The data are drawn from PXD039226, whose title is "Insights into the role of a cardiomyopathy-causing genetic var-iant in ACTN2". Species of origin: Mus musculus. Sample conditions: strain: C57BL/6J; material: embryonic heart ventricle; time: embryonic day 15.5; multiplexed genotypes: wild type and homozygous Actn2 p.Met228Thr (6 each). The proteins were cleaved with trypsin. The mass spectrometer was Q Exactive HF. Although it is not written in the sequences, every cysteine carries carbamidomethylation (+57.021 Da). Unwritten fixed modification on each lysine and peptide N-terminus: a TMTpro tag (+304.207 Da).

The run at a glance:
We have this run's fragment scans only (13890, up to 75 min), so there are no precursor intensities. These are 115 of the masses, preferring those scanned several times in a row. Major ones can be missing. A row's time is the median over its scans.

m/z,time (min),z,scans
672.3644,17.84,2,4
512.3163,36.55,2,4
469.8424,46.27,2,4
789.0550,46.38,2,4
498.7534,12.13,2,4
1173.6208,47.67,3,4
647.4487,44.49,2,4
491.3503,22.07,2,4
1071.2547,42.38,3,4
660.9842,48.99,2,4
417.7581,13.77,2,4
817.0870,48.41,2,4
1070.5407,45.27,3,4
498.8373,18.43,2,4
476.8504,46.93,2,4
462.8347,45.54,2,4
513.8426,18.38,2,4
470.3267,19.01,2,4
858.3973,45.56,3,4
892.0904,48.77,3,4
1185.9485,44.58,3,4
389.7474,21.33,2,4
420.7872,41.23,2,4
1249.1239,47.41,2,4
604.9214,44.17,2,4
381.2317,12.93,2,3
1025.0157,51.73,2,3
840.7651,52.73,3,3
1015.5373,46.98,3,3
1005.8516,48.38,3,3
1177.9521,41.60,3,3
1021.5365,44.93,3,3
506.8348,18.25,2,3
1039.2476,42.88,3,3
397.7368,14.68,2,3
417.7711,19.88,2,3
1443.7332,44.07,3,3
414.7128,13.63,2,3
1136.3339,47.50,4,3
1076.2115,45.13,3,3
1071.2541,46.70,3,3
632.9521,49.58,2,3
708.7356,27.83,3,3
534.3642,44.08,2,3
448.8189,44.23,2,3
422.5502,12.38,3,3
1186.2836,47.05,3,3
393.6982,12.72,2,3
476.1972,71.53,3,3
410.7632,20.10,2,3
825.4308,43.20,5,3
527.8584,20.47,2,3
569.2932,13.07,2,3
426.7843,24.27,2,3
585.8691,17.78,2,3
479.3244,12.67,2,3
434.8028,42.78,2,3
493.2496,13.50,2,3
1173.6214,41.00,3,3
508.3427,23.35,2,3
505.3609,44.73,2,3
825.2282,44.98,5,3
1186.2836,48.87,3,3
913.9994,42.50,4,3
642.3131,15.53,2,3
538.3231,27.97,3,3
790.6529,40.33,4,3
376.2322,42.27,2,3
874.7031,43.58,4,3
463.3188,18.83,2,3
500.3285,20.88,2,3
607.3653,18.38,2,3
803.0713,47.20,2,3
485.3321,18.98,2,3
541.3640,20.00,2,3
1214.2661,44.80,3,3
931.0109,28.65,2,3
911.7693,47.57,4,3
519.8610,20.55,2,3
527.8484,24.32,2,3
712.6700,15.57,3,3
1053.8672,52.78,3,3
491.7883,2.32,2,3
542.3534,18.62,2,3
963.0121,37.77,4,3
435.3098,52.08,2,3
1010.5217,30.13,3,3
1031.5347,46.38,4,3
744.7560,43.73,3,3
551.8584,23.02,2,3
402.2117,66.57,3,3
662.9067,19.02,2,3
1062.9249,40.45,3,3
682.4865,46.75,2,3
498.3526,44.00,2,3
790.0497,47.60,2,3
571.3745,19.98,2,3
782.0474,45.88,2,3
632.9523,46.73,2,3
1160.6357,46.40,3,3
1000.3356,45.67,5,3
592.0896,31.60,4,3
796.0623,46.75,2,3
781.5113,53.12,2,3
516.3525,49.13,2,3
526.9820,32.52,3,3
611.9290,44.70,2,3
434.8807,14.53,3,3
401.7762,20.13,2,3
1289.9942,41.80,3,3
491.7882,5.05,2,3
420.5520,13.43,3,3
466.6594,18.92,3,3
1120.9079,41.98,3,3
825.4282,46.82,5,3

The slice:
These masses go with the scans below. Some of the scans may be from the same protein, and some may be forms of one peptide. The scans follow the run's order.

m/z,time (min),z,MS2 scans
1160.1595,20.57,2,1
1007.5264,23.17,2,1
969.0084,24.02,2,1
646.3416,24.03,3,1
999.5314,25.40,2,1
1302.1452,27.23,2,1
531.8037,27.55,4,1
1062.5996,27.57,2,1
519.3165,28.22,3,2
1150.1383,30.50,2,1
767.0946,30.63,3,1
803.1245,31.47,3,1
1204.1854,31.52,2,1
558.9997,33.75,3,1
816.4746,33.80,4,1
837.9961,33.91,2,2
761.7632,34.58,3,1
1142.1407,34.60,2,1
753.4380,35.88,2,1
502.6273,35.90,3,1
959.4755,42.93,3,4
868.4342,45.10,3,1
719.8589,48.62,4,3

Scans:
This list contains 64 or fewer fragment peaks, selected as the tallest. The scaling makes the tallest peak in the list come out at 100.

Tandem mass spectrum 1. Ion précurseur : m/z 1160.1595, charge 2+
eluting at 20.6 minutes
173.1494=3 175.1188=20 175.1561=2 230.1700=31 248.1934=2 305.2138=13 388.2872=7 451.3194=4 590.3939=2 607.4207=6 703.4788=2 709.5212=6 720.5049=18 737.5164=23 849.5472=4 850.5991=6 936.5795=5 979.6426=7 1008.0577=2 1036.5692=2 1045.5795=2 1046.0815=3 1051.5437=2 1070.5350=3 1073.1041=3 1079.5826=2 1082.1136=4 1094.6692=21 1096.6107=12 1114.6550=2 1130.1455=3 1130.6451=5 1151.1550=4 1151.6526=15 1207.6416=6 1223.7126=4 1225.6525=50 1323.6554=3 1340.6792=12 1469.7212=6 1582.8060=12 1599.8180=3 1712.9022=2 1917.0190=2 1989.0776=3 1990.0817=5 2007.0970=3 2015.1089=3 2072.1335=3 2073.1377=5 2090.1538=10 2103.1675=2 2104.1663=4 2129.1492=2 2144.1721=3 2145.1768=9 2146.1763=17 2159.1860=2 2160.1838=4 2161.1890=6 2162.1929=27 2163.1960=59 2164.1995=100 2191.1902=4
Potential peptides:
1. KLEDECSELKR [firm, 99%]
Source protein: Myosin-7 (Myh7, Q91Z83)
Assignments:
175.1188	y1
305.2138	intact tag
590.3939	y2-NH3
607.4207	y2
703.4788	y3-NH3
709.5212	a1
720.5049	y3
737.5164	b1
849.5472	y4
850.5991	b2
936.5795	y5
979.6426	b3
1073.1041	b10^2+
1079.5826	y6-NH3
1094.6692	b4
1096.6107	y6
1151.1550	parent-H2O^2+
1151.6526	parent-NH3^2+
1207.6416	y7-H2O
1223.7126	b5
1225.6525	y7
1323.6554	y8-NH3
1340.6792	y8
1469.7212	y9
1582.8060	y10
1599.8180	b8
1712.9022	b9

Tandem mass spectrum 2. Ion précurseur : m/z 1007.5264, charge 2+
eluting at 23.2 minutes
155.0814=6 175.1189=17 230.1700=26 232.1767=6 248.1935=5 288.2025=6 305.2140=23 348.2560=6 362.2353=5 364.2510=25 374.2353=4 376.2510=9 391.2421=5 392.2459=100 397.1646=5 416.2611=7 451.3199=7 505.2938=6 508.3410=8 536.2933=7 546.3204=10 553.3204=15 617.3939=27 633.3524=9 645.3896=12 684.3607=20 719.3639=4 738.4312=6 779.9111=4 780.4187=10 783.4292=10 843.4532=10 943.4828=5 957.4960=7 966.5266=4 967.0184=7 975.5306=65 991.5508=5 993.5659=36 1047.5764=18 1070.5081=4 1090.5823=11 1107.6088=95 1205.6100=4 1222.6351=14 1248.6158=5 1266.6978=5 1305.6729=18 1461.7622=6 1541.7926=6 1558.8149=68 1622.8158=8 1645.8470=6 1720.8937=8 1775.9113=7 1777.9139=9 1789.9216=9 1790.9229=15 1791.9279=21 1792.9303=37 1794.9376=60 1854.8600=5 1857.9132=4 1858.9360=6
Potential peptides:
1. SPGVM[Oxidation]DNPLVMHQLR [firm, 99%]
Source protein: Myosin-7 (Myh7, Q91Z83)
Assignments:
155.0814	int(PG)
175.1189	y1
288.2025	y2
305.2140	intact tag
364.2510	a1
392.2459	b1
397.1646	int(MHQ)
416.2611	y3
536.2933	y4-NH3
546.3204	b3
553.3204	y4
617.3939	a4
645.3896	b4
684.3607	y5
783.4292	y6
843.4532	b6-CH4SO
957.4960	b7-CH4SO
975.5306	parent-CH4SO^2+
993.5659	y8
1090.5823	y9-NH3
1107.6088	y9
1205.6100	y10-NH3
1222.6351	y10
1266.6978	b10-CH4SO
1305.6729	y11-CH4SO
1461.7622	y13-CH4SO
1558.8149	y14-CH4SO
1622.8158	y14

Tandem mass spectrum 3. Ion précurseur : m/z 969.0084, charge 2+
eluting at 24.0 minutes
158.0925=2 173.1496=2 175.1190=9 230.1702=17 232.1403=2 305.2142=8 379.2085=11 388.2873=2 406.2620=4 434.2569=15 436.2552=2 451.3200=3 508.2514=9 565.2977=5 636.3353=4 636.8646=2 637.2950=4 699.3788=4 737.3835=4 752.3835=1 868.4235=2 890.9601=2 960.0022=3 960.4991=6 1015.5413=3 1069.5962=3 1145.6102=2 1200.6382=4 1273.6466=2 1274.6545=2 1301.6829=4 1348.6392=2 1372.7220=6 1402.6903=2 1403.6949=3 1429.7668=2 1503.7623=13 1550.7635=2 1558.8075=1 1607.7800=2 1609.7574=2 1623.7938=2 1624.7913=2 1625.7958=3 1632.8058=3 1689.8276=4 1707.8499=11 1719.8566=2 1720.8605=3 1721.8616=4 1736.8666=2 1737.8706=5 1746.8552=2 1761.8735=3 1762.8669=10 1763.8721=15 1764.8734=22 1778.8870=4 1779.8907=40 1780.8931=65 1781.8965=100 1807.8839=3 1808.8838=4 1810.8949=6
Potential peptides:
1. EMATMKEEFGR [firm, 99%]
Source protein: Myosin-7 (Myh7, Q91Z83)
Assignments:
158.0925	y1-NH3
175.1190	y1
232.1403	y2
305.2142	intact tag
379.2085	y3
406.2620	a1
434.2569	b1
508.2514	y4
565.2977	b2
636.3353	b3
637.2950	y5
737.3835	b4
752.3835	y10^2+
868.4235	b5
960.0022	parent-H2O^2+
960.4991	parent-NH3^2+
1069.5962	y6
1200.6382	y7
1301.6829	y8
1372.7220	y9
1429.7668	b7
1503.7623	y10
1558.8075	b8

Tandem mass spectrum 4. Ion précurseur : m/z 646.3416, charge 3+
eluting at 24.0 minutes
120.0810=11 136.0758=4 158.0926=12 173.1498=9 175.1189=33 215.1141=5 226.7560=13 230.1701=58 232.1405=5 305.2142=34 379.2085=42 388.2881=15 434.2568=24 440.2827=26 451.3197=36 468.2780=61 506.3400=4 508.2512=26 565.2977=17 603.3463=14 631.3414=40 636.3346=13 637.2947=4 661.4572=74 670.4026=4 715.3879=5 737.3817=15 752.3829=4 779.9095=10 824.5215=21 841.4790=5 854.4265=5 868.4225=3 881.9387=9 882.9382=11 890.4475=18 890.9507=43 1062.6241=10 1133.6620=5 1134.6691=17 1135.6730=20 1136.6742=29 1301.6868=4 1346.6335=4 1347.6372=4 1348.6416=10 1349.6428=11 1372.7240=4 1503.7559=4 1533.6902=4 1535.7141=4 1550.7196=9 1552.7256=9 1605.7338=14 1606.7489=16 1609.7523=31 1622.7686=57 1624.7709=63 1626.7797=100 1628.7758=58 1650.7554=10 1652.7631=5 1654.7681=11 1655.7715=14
The same neutral mass as scan 3, in a different charge state and at about the same time. Shared peaks include that scan's y2, y3, y4, y5, y8, y9, y10 and y10^2+.
Potential peptides:
1. EMATMKEEFGR [firm, 99%]
Source protein: Myosin-7 (Myh7, Q91Z83)
Assignments:
120.0810	imm(F)
158.0926	y1-NH3
175.1189	y1
215.1141	y2-NH3
232.1405	y2
305.2142	intact tag
379.2085	y3
434.2568	b1
508.2512	y4
565.2977	b2
636.3346	b3
637.2947	y5
715.3879	b7^2+
737.3817	b4
752.3829	y10^2+
779.9095	b8^2+
868.4225	b5
1301.6868	y8
1372.7240	y9
1503.7559	y10

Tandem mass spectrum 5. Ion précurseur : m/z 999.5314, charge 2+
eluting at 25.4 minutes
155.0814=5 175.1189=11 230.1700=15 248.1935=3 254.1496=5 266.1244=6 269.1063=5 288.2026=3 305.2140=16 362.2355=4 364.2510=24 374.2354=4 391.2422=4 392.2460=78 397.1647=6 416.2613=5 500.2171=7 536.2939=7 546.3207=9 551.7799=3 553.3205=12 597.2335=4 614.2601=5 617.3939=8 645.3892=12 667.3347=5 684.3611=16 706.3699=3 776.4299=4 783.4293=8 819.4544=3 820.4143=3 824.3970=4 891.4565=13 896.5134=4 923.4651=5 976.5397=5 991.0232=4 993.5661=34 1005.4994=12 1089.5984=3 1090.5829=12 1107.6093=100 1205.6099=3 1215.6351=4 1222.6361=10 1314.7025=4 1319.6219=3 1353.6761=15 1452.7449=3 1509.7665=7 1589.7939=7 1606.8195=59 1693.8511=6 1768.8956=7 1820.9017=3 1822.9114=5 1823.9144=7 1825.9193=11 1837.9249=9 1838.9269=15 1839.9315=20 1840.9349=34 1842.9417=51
Relative to scan 2, the neutral mass is about 15.99 Da lighter. The peaks in common include that scan's y2, y3, y4, y5, y6, y8, y9 and y10. Shifted by that mass: that scan's y14 to 1606.8195.
Potential peptides:
1. SPGVMDNPLVMHQLR [firm, 99%]
Source protein: Myosin-7 (Myh7, Q91Z83)
Assignments:
155.0814	int(PG)
175.1189	y1
254.1496	int(PGV)
266.1244	int(HQ)
269.1063	int(MH)
288.2026	y2
305.2140	intact tag
364.2510	a1
392.2460	b1
397.1647	int(MHQ)
416.2613	y3
500.2171	int(PGVMD)
536.2939	y4-NH3
546.3207	b3
553.3205	y4
614.2601	int(PGVMDN)
617.3939	a4
645.3892	b4
667.3347	y5-NH3
684.3611	y5
706.3699	int(PLVMHQ)
776.4299	b5
783.4293	y6
891.4565	b6
896.5134	y7
976.5397	y8-NH3
991.0232	parent-NH3^2+
993.5661	y8
1005.4994	b7
1090.5829	y9-NH3
1107.6093	y9
1205.6099	y10-NH3
1215.6351	b9
1222.6361	y10
1314.7025	b10
1353.6761	y11
1452.7449	y12
1509.7665	y13
1589.7939	y14-NH3
1606.8195	y14

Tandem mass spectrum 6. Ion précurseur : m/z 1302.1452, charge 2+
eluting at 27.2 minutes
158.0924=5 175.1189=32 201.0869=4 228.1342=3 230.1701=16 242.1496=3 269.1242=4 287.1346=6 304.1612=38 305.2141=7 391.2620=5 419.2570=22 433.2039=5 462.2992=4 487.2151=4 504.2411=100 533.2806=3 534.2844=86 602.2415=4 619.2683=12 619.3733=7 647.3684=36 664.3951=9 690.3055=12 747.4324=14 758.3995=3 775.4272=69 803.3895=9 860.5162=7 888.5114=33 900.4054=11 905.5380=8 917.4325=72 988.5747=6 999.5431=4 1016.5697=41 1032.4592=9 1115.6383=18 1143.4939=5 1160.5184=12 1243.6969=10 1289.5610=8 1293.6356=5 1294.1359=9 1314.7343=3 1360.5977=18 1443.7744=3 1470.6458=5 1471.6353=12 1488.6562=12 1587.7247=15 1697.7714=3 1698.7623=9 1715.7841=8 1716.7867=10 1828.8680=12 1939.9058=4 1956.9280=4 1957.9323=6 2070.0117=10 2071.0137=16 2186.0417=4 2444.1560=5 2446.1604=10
Potential peptides:
1. NDLQLQVQAEQDNLADAEER [firm, 99%]
Source protein: Myosin-7 (Myh7, Q91Z83)
Assignments:
158.0924	y1-NH3
175.1189	y1
201.0869	int(AE)
228.1342	int(QV)
242.1496	int(LQ)
287.1346	y2-NH3
304.1612	y2
305.2141	intact tag
391.2620	a1
419.2570	b1
433.2039	y3
487.2151	y4-NH3
504.2411	y4
534.2844	b2
602.2415	y5-NH3
619.2683	y5
619.3733	a3
647.3684	b3
690.3055	y6
747.4324	a4
758.3995	b4-NH3
775.4272	b4
803.3895	y7
860.5162	a5
888.5114	b5
900.4054	y8-NH3
917.4325	y8
988.5747	a6
999.5431	b6-NH3
1016.5697	b6
1032.4592	y9
1115.6383	b7
1143.4939	y10-NH3
1160.5184	y10
1243.6969	b8
1289.5610	y11
1293.6356	parent-NH3^2+
1294.1359	parent-NH3^2+ iso1
1314.7343	b9
1360.5977	y12
1443.7744	b10
1470.6458	y13-H2O
1471.6353	y13-NH3
1488.6562	y13
1587.7247	y14
1697.7714	y15-H2O
1698.7623	y15-NH3
1715.7841	y15
1716.7867	y15 iso1
1828.8680	y16
1939.9058	y17-NH3
1956.9280	y17
1957.9323	y17 iso1
2070.0117	y18
2071.0137	y18 iso1

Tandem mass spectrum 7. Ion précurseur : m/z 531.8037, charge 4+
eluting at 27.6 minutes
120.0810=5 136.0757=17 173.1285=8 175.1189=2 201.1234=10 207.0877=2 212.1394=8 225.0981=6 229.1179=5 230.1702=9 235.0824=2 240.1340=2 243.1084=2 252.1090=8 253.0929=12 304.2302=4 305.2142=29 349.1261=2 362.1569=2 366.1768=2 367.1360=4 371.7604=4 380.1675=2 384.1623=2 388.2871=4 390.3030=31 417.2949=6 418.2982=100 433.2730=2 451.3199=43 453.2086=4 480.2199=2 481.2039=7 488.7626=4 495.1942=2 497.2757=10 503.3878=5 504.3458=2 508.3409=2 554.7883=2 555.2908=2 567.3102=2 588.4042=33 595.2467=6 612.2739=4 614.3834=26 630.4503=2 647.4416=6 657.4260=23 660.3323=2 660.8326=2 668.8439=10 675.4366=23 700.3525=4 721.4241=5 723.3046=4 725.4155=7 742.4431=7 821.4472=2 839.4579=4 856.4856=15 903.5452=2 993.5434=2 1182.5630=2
Potential peptides:
1. LLGSLDIDHNQYK [firm, 99%]
Source protein: Myosin-7 (Myh7, Q91Z83) (or a close relative)
Assignments:
136.0757	imm(Y)
173.1285	int(SL-CO)
201.1234	int(SL)
225.0981	int(DH-CO)
229.1179	int(LD)
243.1084	int(NQ)
252.1090	int(HN)
253.0929	int(DH)
305.2142	intact tag
366.1768	int(IDH)
367.1360	int(DHN)
380.1675	int(HNQ)
390.3030	a1
418.2982	b1
451.3199	y1
480.2199	int(IDHN)
481.2039	int(DIDH)
488.7626	y5-NH3^2+
495.1942	int(DHNQ)
497.2757	y5^2+
503.3878	a2
554.7883	y6^2+
555.2908	y6^2+ iso1
588.4042	b3
614.3834	y2
647.4416	a4
657.4260	b4-H2O
660.3323	y8-NH3^2+
660.8326	y8-NH3^2+ iso1
668.8439	y8^2+
675.4366	b4
725.4155	y3-NH3
742.4431	y3
839.4579	y4-NH3
856.4856	y4
903.5452	b6
993.5434	y5

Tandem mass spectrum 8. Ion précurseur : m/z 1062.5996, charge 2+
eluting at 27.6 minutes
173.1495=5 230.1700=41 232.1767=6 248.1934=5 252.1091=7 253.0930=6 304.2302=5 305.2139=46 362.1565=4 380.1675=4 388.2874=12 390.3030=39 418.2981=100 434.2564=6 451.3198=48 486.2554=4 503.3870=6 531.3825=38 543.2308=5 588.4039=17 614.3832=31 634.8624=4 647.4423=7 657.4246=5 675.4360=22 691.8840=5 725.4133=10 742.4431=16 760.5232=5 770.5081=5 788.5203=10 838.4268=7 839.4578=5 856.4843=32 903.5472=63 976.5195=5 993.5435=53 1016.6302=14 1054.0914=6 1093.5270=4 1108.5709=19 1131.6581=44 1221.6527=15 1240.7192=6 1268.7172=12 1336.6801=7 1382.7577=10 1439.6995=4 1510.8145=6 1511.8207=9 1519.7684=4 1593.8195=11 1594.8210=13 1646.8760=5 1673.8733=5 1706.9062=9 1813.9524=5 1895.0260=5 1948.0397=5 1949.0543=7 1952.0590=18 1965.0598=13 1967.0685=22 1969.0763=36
Same neutral mass as scan 7, in a different charge state and at about the same time. Shared peaks include that scan's b3, b4, b6, y1, y2, y3, y4 and y5.
Potential peptides:
1. LLGSLDIDHNQYK [firm, 99%]
Source protein: Myosin-7 (Myh7, Q91Z83) (or a close relative)
Assignments:
252.1091	int(HN)
253.0930	int(DH)
305.2139	intact tag
380.1675	int(HNQ)
390.3030	a1
418.2981	b1
451.3198	y1
503.3870	a2
531.3825	b2
543.2308	int(HNQY)
588.4039	b3
614.3832	y2
634.8624	b9^2+
647.4423	a4
657.4246	b4-H2O
675.4360	b4
691.8840	b10^2+
725.4133	y3-NH3
742.4431	y3
760.5232	a5
770.5081	b5-H2O
788.5203	b5
839.4578	y4-NH3
856.4843	y4
903.5472	b6
976.5195	y5-NH3
993.5435	y5
1016.6302	b7
1054.0914	parent-NH3^2+
1108.5709	y6
1131.6581	b8
1221.6527	y7
1240.7192	a9
1268.7172	b9
1336.6801	y8
1382.7577	b10
1510.8145	b11
1511.8207	b11 iso1
1519.7684	y10-NH3
1593.8195	y11
1594.8210	y11 iso1
1673.8733	b12
1706.9062	y12

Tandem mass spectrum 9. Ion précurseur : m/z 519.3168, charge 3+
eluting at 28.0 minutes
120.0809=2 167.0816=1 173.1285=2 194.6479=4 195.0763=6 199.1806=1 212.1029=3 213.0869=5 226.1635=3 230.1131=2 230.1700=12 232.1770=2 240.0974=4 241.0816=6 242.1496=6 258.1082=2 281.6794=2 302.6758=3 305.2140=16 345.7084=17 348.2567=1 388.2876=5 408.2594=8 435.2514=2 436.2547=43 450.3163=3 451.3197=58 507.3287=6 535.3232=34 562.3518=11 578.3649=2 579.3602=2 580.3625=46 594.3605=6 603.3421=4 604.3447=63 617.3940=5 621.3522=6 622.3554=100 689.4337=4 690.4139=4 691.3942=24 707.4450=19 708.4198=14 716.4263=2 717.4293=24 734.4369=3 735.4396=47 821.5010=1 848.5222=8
Potential peptides:
1. MVSLLQEK [firm, 99%]
Source protein: Myosin-7 (Myh7, Q91Z83) (or a close relative)
Assignments:
226.1635	y1^2+
230.1131	int(QE-CO)
240.0974	int(QE-H2O)
242.1496	int(LQ)
258.1082	int(QE)
281.6794	y2-H2O^2+
305.2140	intact tag
345.7084	y3-H2O^2+
408.2594	a1
436.2547	b1
451.3197	y1
507.3287	a2
535.3232	b2
562.3518	y2-H2O
580.3625	y2
594.3605	a3
604.3447	b3-H2O
622.3554	b3
690.4139	y3-H2O
691.3942	y3-NH3
707.4450	a4
708.4198	y3
717.4293	b4-H2O
735.4396	b4
821.5010	y4
848.5222	b5

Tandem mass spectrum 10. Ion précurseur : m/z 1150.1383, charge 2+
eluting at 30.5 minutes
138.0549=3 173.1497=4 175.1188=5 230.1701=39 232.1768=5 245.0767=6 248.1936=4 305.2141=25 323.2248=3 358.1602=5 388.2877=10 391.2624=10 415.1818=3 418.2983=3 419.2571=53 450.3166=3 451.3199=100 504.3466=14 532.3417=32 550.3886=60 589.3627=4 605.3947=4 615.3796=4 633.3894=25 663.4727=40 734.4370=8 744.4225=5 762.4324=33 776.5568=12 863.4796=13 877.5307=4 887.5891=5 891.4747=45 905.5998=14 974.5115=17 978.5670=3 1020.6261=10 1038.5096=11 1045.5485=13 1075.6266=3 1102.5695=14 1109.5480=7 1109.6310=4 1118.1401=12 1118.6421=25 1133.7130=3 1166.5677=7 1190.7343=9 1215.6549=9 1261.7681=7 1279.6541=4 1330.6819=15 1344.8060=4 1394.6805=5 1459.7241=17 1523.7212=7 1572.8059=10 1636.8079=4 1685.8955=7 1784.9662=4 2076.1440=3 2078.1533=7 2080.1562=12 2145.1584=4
Potential peptides:
1. NLTEEM[Oxidation]AGLDEIIVK [firm, 99%]
Source protein: Myosin-7 (Myh7, Q91Z83)
Assignments:
245.0767	int(DE)
305.2141	intact tag
358.1602	int(LDE)
391.2624	a1
415.1818	int(GLDE)
419.2571	b1
451.3199	y1
504.3466	a2
532.3417	b2
550.3886	y2
605.3947	a3
615.3796	b3-H2O
633.3894	b3
663.4727	y3
734.4370	a4
744.4225	b4-H2O
762.4324	b4
776.5568	y4
863.4796	a5
887.5891	y5-H2O
891.4747	b5
905.5998	y5
974.5115	b6-CH4SO
1020.6261	y6
1038.5096	b6
1045.5485	b7-CH4SO
1102.5695	b8-CH4SO
1109.5480	b7
1118.1401	parent-CH4SO^2+
1118.6421	parent-CH4SO^2+ iso1
1133.7130	y7
1166.5677	b8
1190.7343	y8
1215.6549	b9-CH4SO
1261.7681	y9
1279.6541	b9
1330.6819	b10-CH4SO
1344.8060	y10-CH4SO
1394.6805	b10
1459.7241	b11-CH4SO
1523.7212	b11
1572.8059	b12-CH4SO
1636.8079	b12
1685.8955	b13-CH4SO
1784.9662	b14-CH4SO

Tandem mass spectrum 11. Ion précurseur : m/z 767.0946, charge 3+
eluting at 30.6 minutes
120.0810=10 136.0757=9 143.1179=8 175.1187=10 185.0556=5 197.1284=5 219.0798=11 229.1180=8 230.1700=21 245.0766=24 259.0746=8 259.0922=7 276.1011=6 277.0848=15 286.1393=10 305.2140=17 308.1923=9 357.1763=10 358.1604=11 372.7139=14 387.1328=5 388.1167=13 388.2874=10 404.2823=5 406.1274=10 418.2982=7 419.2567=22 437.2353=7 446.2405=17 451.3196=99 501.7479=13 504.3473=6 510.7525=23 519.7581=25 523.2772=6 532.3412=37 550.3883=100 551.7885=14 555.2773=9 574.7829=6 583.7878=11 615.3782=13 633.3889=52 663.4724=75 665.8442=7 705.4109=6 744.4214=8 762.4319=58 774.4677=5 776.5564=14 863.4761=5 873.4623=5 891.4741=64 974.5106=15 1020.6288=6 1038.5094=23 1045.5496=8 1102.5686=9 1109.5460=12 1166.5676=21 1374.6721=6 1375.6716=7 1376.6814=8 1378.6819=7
The same neutral mass as scan 10, at another charge and at about the same time. The peaks in common include scan 10's b6, b7, b8, y1, y2, y3, y4 and y6.
Potential peptides:
1. NLTEEM[Oxidation]AGLDEIIVK [firm, 99%]
Source protein: Myosin-7 (Myh7, Q91Z83)
Assignments:
219.0798	int(M[Oxidation]A)
229.1180	int(LD)
245.0766	int(DE)
259.0746	int(EM[Oxidation]-H2O)
259.0922	int(EE)
276.1011	int(M[Oxidation]AG)
277.0848	int(EM[Oxidation])
286.1393	int(GLD)
305.2140	intact tag
357.1763	int(AGLD)
358.1604	int(LDE)
388.1167	int(EEM[Oxidation]-H2O)
406.1274	int(EEM[Oxidation])
419.2567	b1
451.3196	y1
504.3473	a2
532.3412	b2
550.3883	y2
615.3782	b3-H2O
633.3889	b3
663.4724	y3
744.4214	b4-H2O
762.4319	b4
776.5564	y4
863.4761	a5
873.4623	b5-H2O
891.4741	b5
974.5106	b6-CH4SO
1020.6288	y6
1038.5094	b6
1045.5496	b7-CH4SO
1102.5686	b8-CH4SO
1109.5460	b7
1166.5676	b8

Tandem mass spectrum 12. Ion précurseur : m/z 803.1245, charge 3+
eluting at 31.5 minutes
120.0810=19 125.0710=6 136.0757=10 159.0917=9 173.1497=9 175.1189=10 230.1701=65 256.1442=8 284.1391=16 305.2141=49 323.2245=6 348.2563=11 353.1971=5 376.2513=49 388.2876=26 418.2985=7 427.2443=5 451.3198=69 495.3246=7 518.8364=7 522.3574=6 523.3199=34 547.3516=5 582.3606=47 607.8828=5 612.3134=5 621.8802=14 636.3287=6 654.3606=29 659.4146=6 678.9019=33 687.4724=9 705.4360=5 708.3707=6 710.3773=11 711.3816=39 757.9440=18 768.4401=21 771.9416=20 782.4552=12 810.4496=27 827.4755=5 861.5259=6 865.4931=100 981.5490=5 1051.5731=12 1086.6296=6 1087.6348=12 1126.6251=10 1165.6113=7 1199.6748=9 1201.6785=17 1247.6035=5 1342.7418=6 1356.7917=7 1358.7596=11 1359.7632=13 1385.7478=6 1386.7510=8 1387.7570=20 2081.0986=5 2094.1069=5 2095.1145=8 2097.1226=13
Potential peptides:
1. AFMGVKNWPWMK [firm, 99%]
Source protein: Myosin-7 (Myh7, Q91Z83) (or a close relative)
Assignments:
120.0810	imm(F)
159.0917	imm(W)
256.1442	int(WP-CO)
284.1391	int(WP)
305.2141	intact tag
348.2563	a1
376.2513	b1
451.3198	y1
495.3246	a2
523.3199	b2
547.3516	int(KN)
582.3606	y2
621.8802	b6^2+
654.3606	b3
678.9019	b7^2+
711.3816	b4
768.4401	y3
771.9416	b8^2+
782.4552	a5
810.4496	b5
865.4931	y4
1051.5731	y5
1165.6113	y6
1356.7917	b7

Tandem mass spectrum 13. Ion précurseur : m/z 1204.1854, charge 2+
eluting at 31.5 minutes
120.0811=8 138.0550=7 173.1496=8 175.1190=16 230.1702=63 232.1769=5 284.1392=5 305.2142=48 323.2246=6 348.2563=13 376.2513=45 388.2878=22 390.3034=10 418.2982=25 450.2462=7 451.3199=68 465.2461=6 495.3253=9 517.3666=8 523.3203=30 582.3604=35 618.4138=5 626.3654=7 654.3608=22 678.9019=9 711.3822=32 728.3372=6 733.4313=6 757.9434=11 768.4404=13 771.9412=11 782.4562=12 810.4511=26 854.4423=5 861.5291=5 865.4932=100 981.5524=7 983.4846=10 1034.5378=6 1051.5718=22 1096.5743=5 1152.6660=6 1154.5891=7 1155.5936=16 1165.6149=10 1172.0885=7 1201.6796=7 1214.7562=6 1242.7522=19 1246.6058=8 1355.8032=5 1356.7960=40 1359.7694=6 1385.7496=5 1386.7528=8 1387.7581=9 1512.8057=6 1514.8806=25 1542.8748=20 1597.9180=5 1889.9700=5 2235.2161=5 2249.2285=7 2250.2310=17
The same neutral mass as scan 12, in a different charge state and at about the same time. Recurring here: that scan's b7^2+, b8^2+, y1, y2, y3, y4, y5 and y6.
Potential peptides:
1. AFMGVKNWPWMK [firm, 99%]
Source protein: Myosin-7 (Myh7, Q91Z83) (or a close relative)
Assignments:
120.0811	imm(F)
284.1392	int(WP)
305.2142	intact tag
348.2563	a1
376.2513	b1
451.3199	y1
495.3253	a2
523.3203	b2
582.3604	y2
626.3654	a3
654.3608	b3
678.9019	b7^2+
711.3822	b4
733.4313	int(KNW)
768.4404	y3
771.9412	b8^2+
782.4562	a5
810.4511	b5
865.4932	y4
1034.5378	y5-NH3
1051.5718	y5
1165.6149	y6
1214.7562	a6
1242.7522	b6
1356.7960	b7
1514.8806	a8
1542.8748	b8
1597.9180	y7

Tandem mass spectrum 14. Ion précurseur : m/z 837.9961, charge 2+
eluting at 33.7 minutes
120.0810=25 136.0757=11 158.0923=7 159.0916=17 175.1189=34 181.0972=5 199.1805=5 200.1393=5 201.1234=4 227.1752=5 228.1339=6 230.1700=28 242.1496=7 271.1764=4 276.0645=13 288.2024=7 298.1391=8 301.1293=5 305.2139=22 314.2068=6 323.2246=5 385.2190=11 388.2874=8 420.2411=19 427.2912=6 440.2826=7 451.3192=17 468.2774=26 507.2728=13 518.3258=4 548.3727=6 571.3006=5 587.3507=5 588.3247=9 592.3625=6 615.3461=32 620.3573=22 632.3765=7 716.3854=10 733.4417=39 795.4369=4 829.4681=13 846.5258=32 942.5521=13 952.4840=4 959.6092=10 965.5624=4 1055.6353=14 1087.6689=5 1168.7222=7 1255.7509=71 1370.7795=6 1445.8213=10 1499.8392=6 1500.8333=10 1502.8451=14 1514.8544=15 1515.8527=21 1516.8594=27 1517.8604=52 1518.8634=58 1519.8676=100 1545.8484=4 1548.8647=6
Potential peptides:
1. DSLLIIQWNIR [firm, 99%]
Source protein: Myosin-7 (Myh7, Q91Z83)
Assignments:
158.0923	y1-NH3
159.0916	imm(W)
175.1189	y1
271.1764	y2-NH3
288.2024	y2
305.2139	intact tag
314.2068	int(SLL)
385.2190	y3-NH3
420.2411	b1
427.2912	int(SLLI)
507.2728	b2
571.3006	y4-NH3
588.3247	y4
592.3625	a3
620.3573	b3
716.3854	y5
733.4417	b4
829.4681	y6
846.5258	b5
942.5521	y7
959.6092	b6
1055.6353	y8
1087.6689	b7
1168.7222	y9
1255.7509	y10

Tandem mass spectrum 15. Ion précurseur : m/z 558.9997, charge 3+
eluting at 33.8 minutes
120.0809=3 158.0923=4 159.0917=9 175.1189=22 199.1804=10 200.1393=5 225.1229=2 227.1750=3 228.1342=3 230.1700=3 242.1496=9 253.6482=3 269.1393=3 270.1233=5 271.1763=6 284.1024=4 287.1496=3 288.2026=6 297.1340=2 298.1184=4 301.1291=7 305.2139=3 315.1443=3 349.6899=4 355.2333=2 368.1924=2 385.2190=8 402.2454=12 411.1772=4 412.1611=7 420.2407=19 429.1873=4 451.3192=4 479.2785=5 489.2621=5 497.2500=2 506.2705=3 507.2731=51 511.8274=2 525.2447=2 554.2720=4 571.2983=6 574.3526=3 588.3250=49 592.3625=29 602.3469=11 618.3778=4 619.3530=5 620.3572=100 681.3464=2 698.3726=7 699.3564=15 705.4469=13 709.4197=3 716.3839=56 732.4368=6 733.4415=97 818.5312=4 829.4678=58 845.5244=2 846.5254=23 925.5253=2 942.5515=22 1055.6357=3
The same neutral mass as scan 14, in a different charge state and at about the same time. Recurring here: scan 14's b5, y1, y2, y4, y5, y6, y7 and y8.
Potential peptides:
1. DSLLIIQWNIR [firm, 99%]
Source protein: Myosin-7 (Myh7, Q91Z83)
Assignments:
158.0923	y1-NH3
159.0917	imm(W)
175.1189	y1
199.1804	int(LL-CO)
200.1393	int(NI-CO)
227.1750	int(LL)
228.1342	int(NI)
242.1496	int(IQ)
271.1763	y2-NH3
287.1496	int(QW-CO)
288.2026	y2
301.1291	int(WN)
305.2139	intact tag
315.1443	int(QW)
355.2333	int(IIQ)
385.2190	y3-NH3
402.2454	y3
420.2407	b1
429.1873	int(QWN)
479.2785	a2
489.2621	b2-H2O
507.2731	b2
571.2983	y4-NH3
588.3250	y4
592.3625	a3
602.3469	b3-H2O
620.3572	b3
699.3564	y5-NH3
705.4469	a4
716.3839	y5
733.4415	b4
818.5312	a5
829.4678	y6
846.5254	b5
925.5253	y7-NH3
942.5515	y7
1055.6357	y8

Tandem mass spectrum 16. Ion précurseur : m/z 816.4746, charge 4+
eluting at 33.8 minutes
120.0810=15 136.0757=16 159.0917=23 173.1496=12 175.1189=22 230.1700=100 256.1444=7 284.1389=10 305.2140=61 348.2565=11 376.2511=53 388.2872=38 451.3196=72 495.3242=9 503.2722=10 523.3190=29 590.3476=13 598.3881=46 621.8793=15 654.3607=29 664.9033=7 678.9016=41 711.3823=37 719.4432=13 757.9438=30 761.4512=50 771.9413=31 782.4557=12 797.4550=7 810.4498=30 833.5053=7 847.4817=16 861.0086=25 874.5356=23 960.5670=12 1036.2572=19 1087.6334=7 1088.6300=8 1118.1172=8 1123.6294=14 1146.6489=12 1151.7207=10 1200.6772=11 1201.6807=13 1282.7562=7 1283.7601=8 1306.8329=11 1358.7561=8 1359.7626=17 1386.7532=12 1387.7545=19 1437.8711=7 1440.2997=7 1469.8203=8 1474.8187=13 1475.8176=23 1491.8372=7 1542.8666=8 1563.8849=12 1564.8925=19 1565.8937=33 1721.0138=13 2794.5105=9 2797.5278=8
Compared with scan 13, the neutral mass is about 855.51 Da heavier. Shared peaks include that scan's b2, b3, b4, b5, b7^2+, b8, b8^2+ and y1. Shifted by that mass: scan 13's y2 to 1437.8711 (y6 here), y4 to 1721.0138 (y8 here).
Potential peptides:
1. AFMGVKNWPWMKLYFK [firm, 99%]
Source protein: Myosin-7 (Myh7, Q91Z83) (or a close relative)
Assignments:
120.0810	imm(F)
136.0757	imm(Y)
159.0917	imm(W)
256.1444	int(WP-CO)
284.1389	int(WP)
305.2140	intact tag
348.2565	a1
376.2511	b1
451.3196	y1
495.3242	a2
523.3190	b2
598.3881	y2
621.8793	b6^2+
654.3607	b3
678.9016	b7^2+
711.3823	b4
719.4432	y6^2+
761.4512	y3
771.9413	b8^2+
782.4557	a5
810.4498	b5
847.4817	int(PWMK)
861.0086	y8^2+
874.5356	y4
960.5670	int(PWMKL)
1123.6294	int(PWMKLY)
1306.8329	y5
1437.8711	y6
1542.8666	b8
1721.0138	y8

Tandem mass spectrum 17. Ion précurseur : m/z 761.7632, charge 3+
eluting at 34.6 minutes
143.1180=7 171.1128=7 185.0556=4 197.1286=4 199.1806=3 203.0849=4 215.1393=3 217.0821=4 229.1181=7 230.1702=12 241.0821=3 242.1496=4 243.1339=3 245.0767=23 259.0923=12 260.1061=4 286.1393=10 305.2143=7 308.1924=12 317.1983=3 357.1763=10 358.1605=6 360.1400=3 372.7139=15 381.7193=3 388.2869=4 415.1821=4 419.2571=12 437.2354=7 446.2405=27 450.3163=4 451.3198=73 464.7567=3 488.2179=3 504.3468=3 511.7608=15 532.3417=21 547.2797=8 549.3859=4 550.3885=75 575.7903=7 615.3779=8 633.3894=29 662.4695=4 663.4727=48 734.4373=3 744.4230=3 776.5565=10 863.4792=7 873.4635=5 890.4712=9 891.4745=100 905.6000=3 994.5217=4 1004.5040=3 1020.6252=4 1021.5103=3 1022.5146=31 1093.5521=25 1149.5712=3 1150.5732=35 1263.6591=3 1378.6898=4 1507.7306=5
Relative to scan 11, this peptide measures about 15.99 Da lighter. Recurring here: that scan's b2, b3, b5, y1, y2, y3, y4 and y6. Moved by the same mass: that scan's b6 to 1022.5146, b7 to 1093.5521, b8 to 1150.5732.
Potential peptides:
1. NLTEEMAGLDEIIVK [firm, 99%]
Source protein: Myosin-7 (Myh7, Q91Z83)
Assignments:
143.1180	int(GL-CO)
171.1128	int(GL)
197.1286	int(LT-H2O)
203.0849	int(MA)
215.1393	int(LT)
217.0821	int(DE-CO)
229.1181	int(LD)
241.0821	int(EE-H2O)
242.1496	int(AGL)
243.1339	int(EI)
245.0767	int(DE)
259.0923	int(EE)
260.1061	int(MAG)
286.1393	int(GLD)
305.2143	intact tag
357.1763	int(AGLD)
358.1605	int(LDE)
360.1400	int(TEE)
415.1821	int(GLDE)
419.2571	b1
451.3198	y1
504.3468	a2
532.3417	b2
550.3885	y2
615.3779	b3-H2O
633.3894	b3
663.4727	y3
744.4230	b4-H2O
776.5565	y4
863.4792	a5
873.4635	b5-H2O
891.4745	b5
905.6000	y5
994.5217	a6
1004.5040	b6-H2O
1020.6252	y6
1022.5146	b6
1093.5521	b7
1150.5732	b8
1263.6591	b9
1378.6898	b10
1507.7306	b11

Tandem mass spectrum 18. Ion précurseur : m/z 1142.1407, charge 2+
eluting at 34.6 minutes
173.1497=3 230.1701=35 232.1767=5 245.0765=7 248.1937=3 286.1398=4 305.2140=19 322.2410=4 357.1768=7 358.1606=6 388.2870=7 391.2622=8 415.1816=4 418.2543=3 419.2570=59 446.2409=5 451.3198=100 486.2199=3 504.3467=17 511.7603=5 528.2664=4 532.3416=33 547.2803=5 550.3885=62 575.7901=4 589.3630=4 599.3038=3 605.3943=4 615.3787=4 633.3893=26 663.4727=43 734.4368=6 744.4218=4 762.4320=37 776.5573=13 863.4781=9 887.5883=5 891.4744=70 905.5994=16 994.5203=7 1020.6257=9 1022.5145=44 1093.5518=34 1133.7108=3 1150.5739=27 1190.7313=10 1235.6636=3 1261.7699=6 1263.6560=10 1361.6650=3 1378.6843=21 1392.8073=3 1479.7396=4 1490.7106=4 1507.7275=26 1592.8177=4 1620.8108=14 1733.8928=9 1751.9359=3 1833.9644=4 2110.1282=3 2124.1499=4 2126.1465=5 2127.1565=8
Same neutral mass as scan 17, in a different charge state and at about the same time. Recurring here: that scan's b10, b11, y1, y2, y3, y4, y5 and y6.
Potential peptides:
1. NLTEEMAGLDEIIVK [firm, 99%]
Source protein: Myosin-7 (Myh7, Q91Z83)
Assignments:
245.0765	int(DE)
286.1398	int(GLD)
305.2140	intact tag
357.1768	int(AGLD)
358.1606	int(LDE)
391.2622	a1
415.1816	int(GLDE)
419.2570	b1
451.3198	y1
504.3467	a2
532.3416	b2
550.3885	y2
605.3943	a3
615.3787	b3-H2O
633.3893	b3
663.4727	y3
734.4368	a4
744.4218	b4-H2O
762.4320	b4
776.5573	y4
863.4781	a5
887.5883	y5-H2O
891.4744	b5
905.5994	y5
994.5203	a6
1020.6257	y6
1022.5145	b6
1093.5518	b7
1133.7108	y7
1150.5739	b8
1190.7313	y8
1235.6636	a9
1261.7699	y9
1263.6560	b9
1361.6650	b10-NH3
1378.6843	b10
1392.8073	y10
1479.7396	a11
1490.7106	b11-NH3
1507.7275	b11
1592.8177	a12
1620.8108	b12
1733.8928	b13
1751.9359	y13

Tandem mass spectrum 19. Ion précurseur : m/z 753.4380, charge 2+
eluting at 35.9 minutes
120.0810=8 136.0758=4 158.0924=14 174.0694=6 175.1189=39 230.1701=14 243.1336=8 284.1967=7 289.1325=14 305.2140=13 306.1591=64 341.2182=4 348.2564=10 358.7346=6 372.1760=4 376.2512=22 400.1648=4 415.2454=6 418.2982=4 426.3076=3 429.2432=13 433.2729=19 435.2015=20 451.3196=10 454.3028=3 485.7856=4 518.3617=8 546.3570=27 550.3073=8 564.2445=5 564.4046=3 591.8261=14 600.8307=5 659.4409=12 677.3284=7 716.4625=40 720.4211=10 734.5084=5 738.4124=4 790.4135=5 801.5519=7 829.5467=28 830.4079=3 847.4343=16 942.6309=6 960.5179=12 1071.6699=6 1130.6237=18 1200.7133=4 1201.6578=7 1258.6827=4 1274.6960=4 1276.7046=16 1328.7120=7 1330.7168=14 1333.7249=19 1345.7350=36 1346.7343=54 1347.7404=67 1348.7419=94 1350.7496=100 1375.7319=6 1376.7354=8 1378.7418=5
Potential peptides:
1. AGLLGLLEEMR [firm, 99%]
Source protein: Myosin-7 (Myh7, Q91Z83) (or a close relative)
Assignments:
158.0924	y1-NH3
175.1189	y1
284.1967	int(GLL)
289.1325	y2-NH3
305.2140	intact tag
306.1591	y2
341.2182	int(GLLG)
348.2564	a1
372.1760	int(LEE)
376.2512	b1
433.2729	b2
435.2015	y3
518.3617	a3
546.3570	b3
564.2445	y4
659.4409	b4
677.3284	y5
716.4625	b5
790.4135	y6
801.5519	a6
829.5467	b6
830.4079	y7-NH3
847.4343	y7
942.6309	b7
960.5179	y8
1071.6699	b8
1130.6237	y10
1200.7133	b9

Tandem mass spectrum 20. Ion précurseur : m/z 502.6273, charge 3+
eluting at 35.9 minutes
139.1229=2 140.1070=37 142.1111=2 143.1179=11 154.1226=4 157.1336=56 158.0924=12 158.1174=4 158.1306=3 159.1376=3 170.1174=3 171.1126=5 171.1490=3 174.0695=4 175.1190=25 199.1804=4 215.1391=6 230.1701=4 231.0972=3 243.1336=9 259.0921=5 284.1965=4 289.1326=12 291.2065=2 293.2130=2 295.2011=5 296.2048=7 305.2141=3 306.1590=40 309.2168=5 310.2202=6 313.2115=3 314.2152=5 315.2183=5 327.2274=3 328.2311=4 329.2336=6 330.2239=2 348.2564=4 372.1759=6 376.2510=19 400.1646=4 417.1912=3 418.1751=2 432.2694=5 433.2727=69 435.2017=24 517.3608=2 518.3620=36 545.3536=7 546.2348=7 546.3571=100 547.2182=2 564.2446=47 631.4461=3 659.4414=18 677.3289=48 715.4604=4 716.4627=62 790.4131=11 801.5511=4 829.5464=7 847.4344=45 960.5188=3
The same neutral mass as scan 19, at another charge and at about the same time. Recurring here: that scan's y1, y2, y3, y4, y5, y6, y7 and y8.
Potential peptides:
1. AGLLGLLEEMR [firm, 99%]
Source protein: Myosin-7 (Myh7, Q91Z83) (or a close relative)
Assignments:
143.1179	int(GL-CO)
158.0924	y1-NH3
171.1126	int(GL)
175.1190	y1
215.1391	int(LE-CO)
231.0972	int(EE-CO)
243.1336	int(LE)
259.0921	int(EE)
284.1965	int(GLL)
289.1326	y2-NH3
305.2141	intact tag
306.1590	y2
348.2564	a1
372.1759	int(LEE)
376.2510	b1
417.1912	y3-H2O
418.1751	y3-NH3
433.2727	b2
435.2017	y3
518.3620	a3
546.2348	y4-H2O
546.3571	b3
547.2182	y4-NH3
564.2446	y4
631.4461	a4
659.4414	b4
677.3289	y5
716.4627	b5
790.4131	y6
801.5511	a6
829.5464	b6
847.4344	y7
960.5188	y8

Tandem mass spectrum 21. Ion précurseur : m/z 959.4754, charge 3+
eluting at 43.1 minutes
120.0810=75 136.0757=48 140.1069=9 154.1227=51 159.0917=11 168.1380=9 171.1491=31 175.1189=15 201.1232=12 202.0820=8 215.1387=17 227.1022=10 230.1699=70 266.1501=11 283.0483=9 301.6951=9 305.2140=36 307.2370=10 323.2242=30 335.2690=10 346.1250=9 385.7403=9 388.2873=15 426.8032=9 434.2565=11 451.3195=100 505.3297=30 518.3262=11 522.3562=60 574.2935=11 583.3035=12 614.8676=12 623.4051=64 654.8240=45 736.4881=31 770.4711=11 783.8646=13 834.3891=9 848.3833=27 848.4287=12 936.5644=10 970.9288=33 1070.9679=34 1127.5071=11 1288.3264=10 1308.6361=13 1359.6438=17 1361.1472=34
Potential peptides:
1. EMTERLEDEEEMNAELTAK [firm, 99%]
Source protein: Myosin-7 (Myh7, Q91Z83) (or a close relative)
Assignments:
215.1387	int(LT)
305.2140	intact tag
434.2565	b1
451.3195	y1
505.3297	y2-NH3
522.3562	y2
623.4051	y3
654.8240	b8^2+
736.4881	y4
783.8646	b10^2+
848.3833	b11^2+
936.5644	y6
970.9288	b13^2+
1070.9679	b15^2+
1127.5071	b16^2+
1308.6361	b8

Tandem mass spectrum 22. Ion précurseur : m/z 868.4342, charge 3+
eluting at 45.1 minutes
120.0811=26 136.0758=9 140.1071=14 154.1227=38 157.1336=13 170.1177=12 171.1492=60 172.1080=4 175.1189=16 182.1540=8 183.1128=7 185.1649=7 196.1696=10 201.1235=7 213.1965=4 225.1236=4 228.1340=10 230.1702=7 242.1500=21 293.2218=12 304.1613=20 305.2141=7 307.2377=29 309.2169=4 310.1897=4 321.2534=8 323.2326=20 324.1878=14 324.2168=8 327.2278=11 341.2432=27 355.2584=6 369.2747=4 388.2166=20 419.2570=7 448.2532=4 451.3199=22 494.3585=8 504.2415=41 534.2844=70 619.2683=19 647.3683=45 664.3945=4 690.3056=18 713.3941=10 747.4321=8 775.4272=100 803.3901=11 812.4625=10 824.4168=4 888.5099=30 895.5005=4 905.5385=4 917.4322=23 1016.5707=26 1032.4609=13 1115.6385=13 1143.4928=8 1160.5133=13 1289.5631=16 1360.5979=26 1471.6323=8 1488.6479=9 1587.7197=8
The same neutral mass as scan 6, at another charge, but 18 min later. Shared peaks include scan 6's y7, y8, y9, y10, y11, y12, y13 and y14.
Potential peptides:
1. NDLQLQVQAEQDNLADAEER [firm, 99%]
Source protein: Myosin-7 (Myh7, Q91Z83)
Assignments:
175.1189	y1
228.1340	int(QV)
242.1500	int(LQ)
304.1613	y2
305.2141	intact tag
419.2570	b1
504.2415	y4
534.2844	b2
619.2683	y5
647.3683	b3
690.3056	y6
747.4321	a4
775.4272	b4
803.3901	y7
888.5099	b5
917.4322	y8
1016.5707	b6
1032.4609	y9
1115.6385	b7
1143.4928	y10-NH3
1160.5133	y10
1289.5631	y11
1360.5979	y12
1471.6323	y13-NH3
1488.6479	y13
1587.7197	y14

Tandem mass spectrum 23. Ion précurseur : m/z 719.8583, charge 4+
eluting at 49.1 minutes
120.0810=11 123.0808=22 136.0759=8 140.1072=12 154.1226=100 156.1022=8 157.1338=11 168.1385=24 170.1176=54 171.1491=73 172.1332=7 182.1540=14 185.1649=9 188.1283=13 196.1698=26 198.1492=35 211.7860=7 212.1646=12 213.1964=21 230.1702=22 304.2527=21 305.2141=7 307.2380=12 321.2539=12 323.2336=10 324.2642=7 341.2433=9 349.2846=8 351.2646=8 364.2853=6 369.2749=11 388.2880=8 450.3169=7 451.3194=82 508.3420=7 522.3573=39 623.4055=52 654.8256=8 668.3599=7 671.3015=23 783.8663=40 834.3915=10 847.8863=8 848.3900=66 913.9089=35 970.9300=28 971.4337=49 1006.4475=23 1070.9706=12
Same neutral mass as scan 21, at another charge, but 6 min later. Recurring here: scan 21's b8^2+, b10^2+, b11^2+, b13^2+, b15^2+, y1, y2 and y3.
Potential peptides:
1. EMTERLEDEEEMNAELTAK [firm, 99%]
Source protein: Myosin-7 (Myh7, Q91Z83) (or a close relative)
Assignments:
305.2141	intact tag
451.3194	y1
522.3573	y2
623.4055	y3
654.8256	b8^2+
783.8663	b10^2+
848.3900	b11^2+
913.9089	b12^2+
970.9300	b13^2+
971.4337	b13^2+ iso1
1006.4475	b14^2+
1070.9706	b15^2+

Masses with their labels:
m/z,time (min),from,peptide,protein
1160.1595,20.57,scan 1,KLEDECSELKR,Myh7
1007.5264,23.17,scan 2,SPGVM[Oxidation]DNPLVMHQLR,Myh7
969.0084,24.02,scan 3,EMATMKEEFGR,Myh7
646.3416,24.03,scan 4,EMATMKEEFGR,Myh7
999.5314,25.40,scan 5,SPGVMDNPLVMHQLR,Myh7
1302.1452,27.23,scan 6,NDLQLQVQAEQDNLADAEER,Myh7
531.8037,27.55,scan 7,LLGSLDIDHNQYK,Myh7 (or a close relative)
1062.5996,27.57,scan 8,LLGSLDIDHNQYK,Myh7 (or a close relative)
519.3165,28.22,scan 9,MVSLLQEK,Myh7 (or a close relative)
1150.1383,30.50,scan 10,NLTEEM[Oxidation]AGLDEIIVK,Myh7
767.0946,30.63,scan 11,NLTEEM[Oxidation]AGLDEIIVK,Myh7
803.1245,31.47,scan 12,AFMGVKNWPWMK,Myh7 (or a close relative)
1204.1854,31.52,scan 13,AFMGVKNWPWMK,Myh7 (or a close relative)
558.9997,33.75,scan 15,DSLLIIQWNIR,Myh7
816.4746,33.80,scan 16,AFMGVKNWPWMKLYFK,Myh7 (or a close relative)
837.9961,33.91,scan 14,DSLLIIQWNIR,Myh7
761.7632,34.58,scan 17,NLTEEMAGLDEIIVK,Myh7
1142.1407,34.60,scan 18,NLTEEMAGLDEIIVK,Myh7
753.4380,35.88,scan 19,AGLLGLLEEMR,Myh7 (or a close relative)
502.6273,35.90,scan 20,AGLLGLLEEMR,Myh7 (or a close relative)
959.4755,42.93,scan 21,EMTERLEDEEEMNAELTAK,Myh7 (or a close relative)
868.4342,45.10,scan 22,NDLQLQVQAEQDNLADAEER,Myh7
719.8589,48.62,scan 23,EMTERLEDEEEMNAELTAK,Myh7 (or a close relative)

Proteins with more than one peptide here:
- Scans 1, 2, 3, 4, 5, 6, 7, 8, 9, 10, 11, 12, 13, 14, 15, 16, 17, 18, 19, 20, 21, 22 and 23: 12 peptides of Myosin-7 (Myh7, Q91Z83). These scans cover residues 680-694, 745-757, 767-777, 809-835, 848-858, 877-904, 921-939, 942-952 and 977-991 of its 1935 residues. 6 of the peptides could also come from a close relative.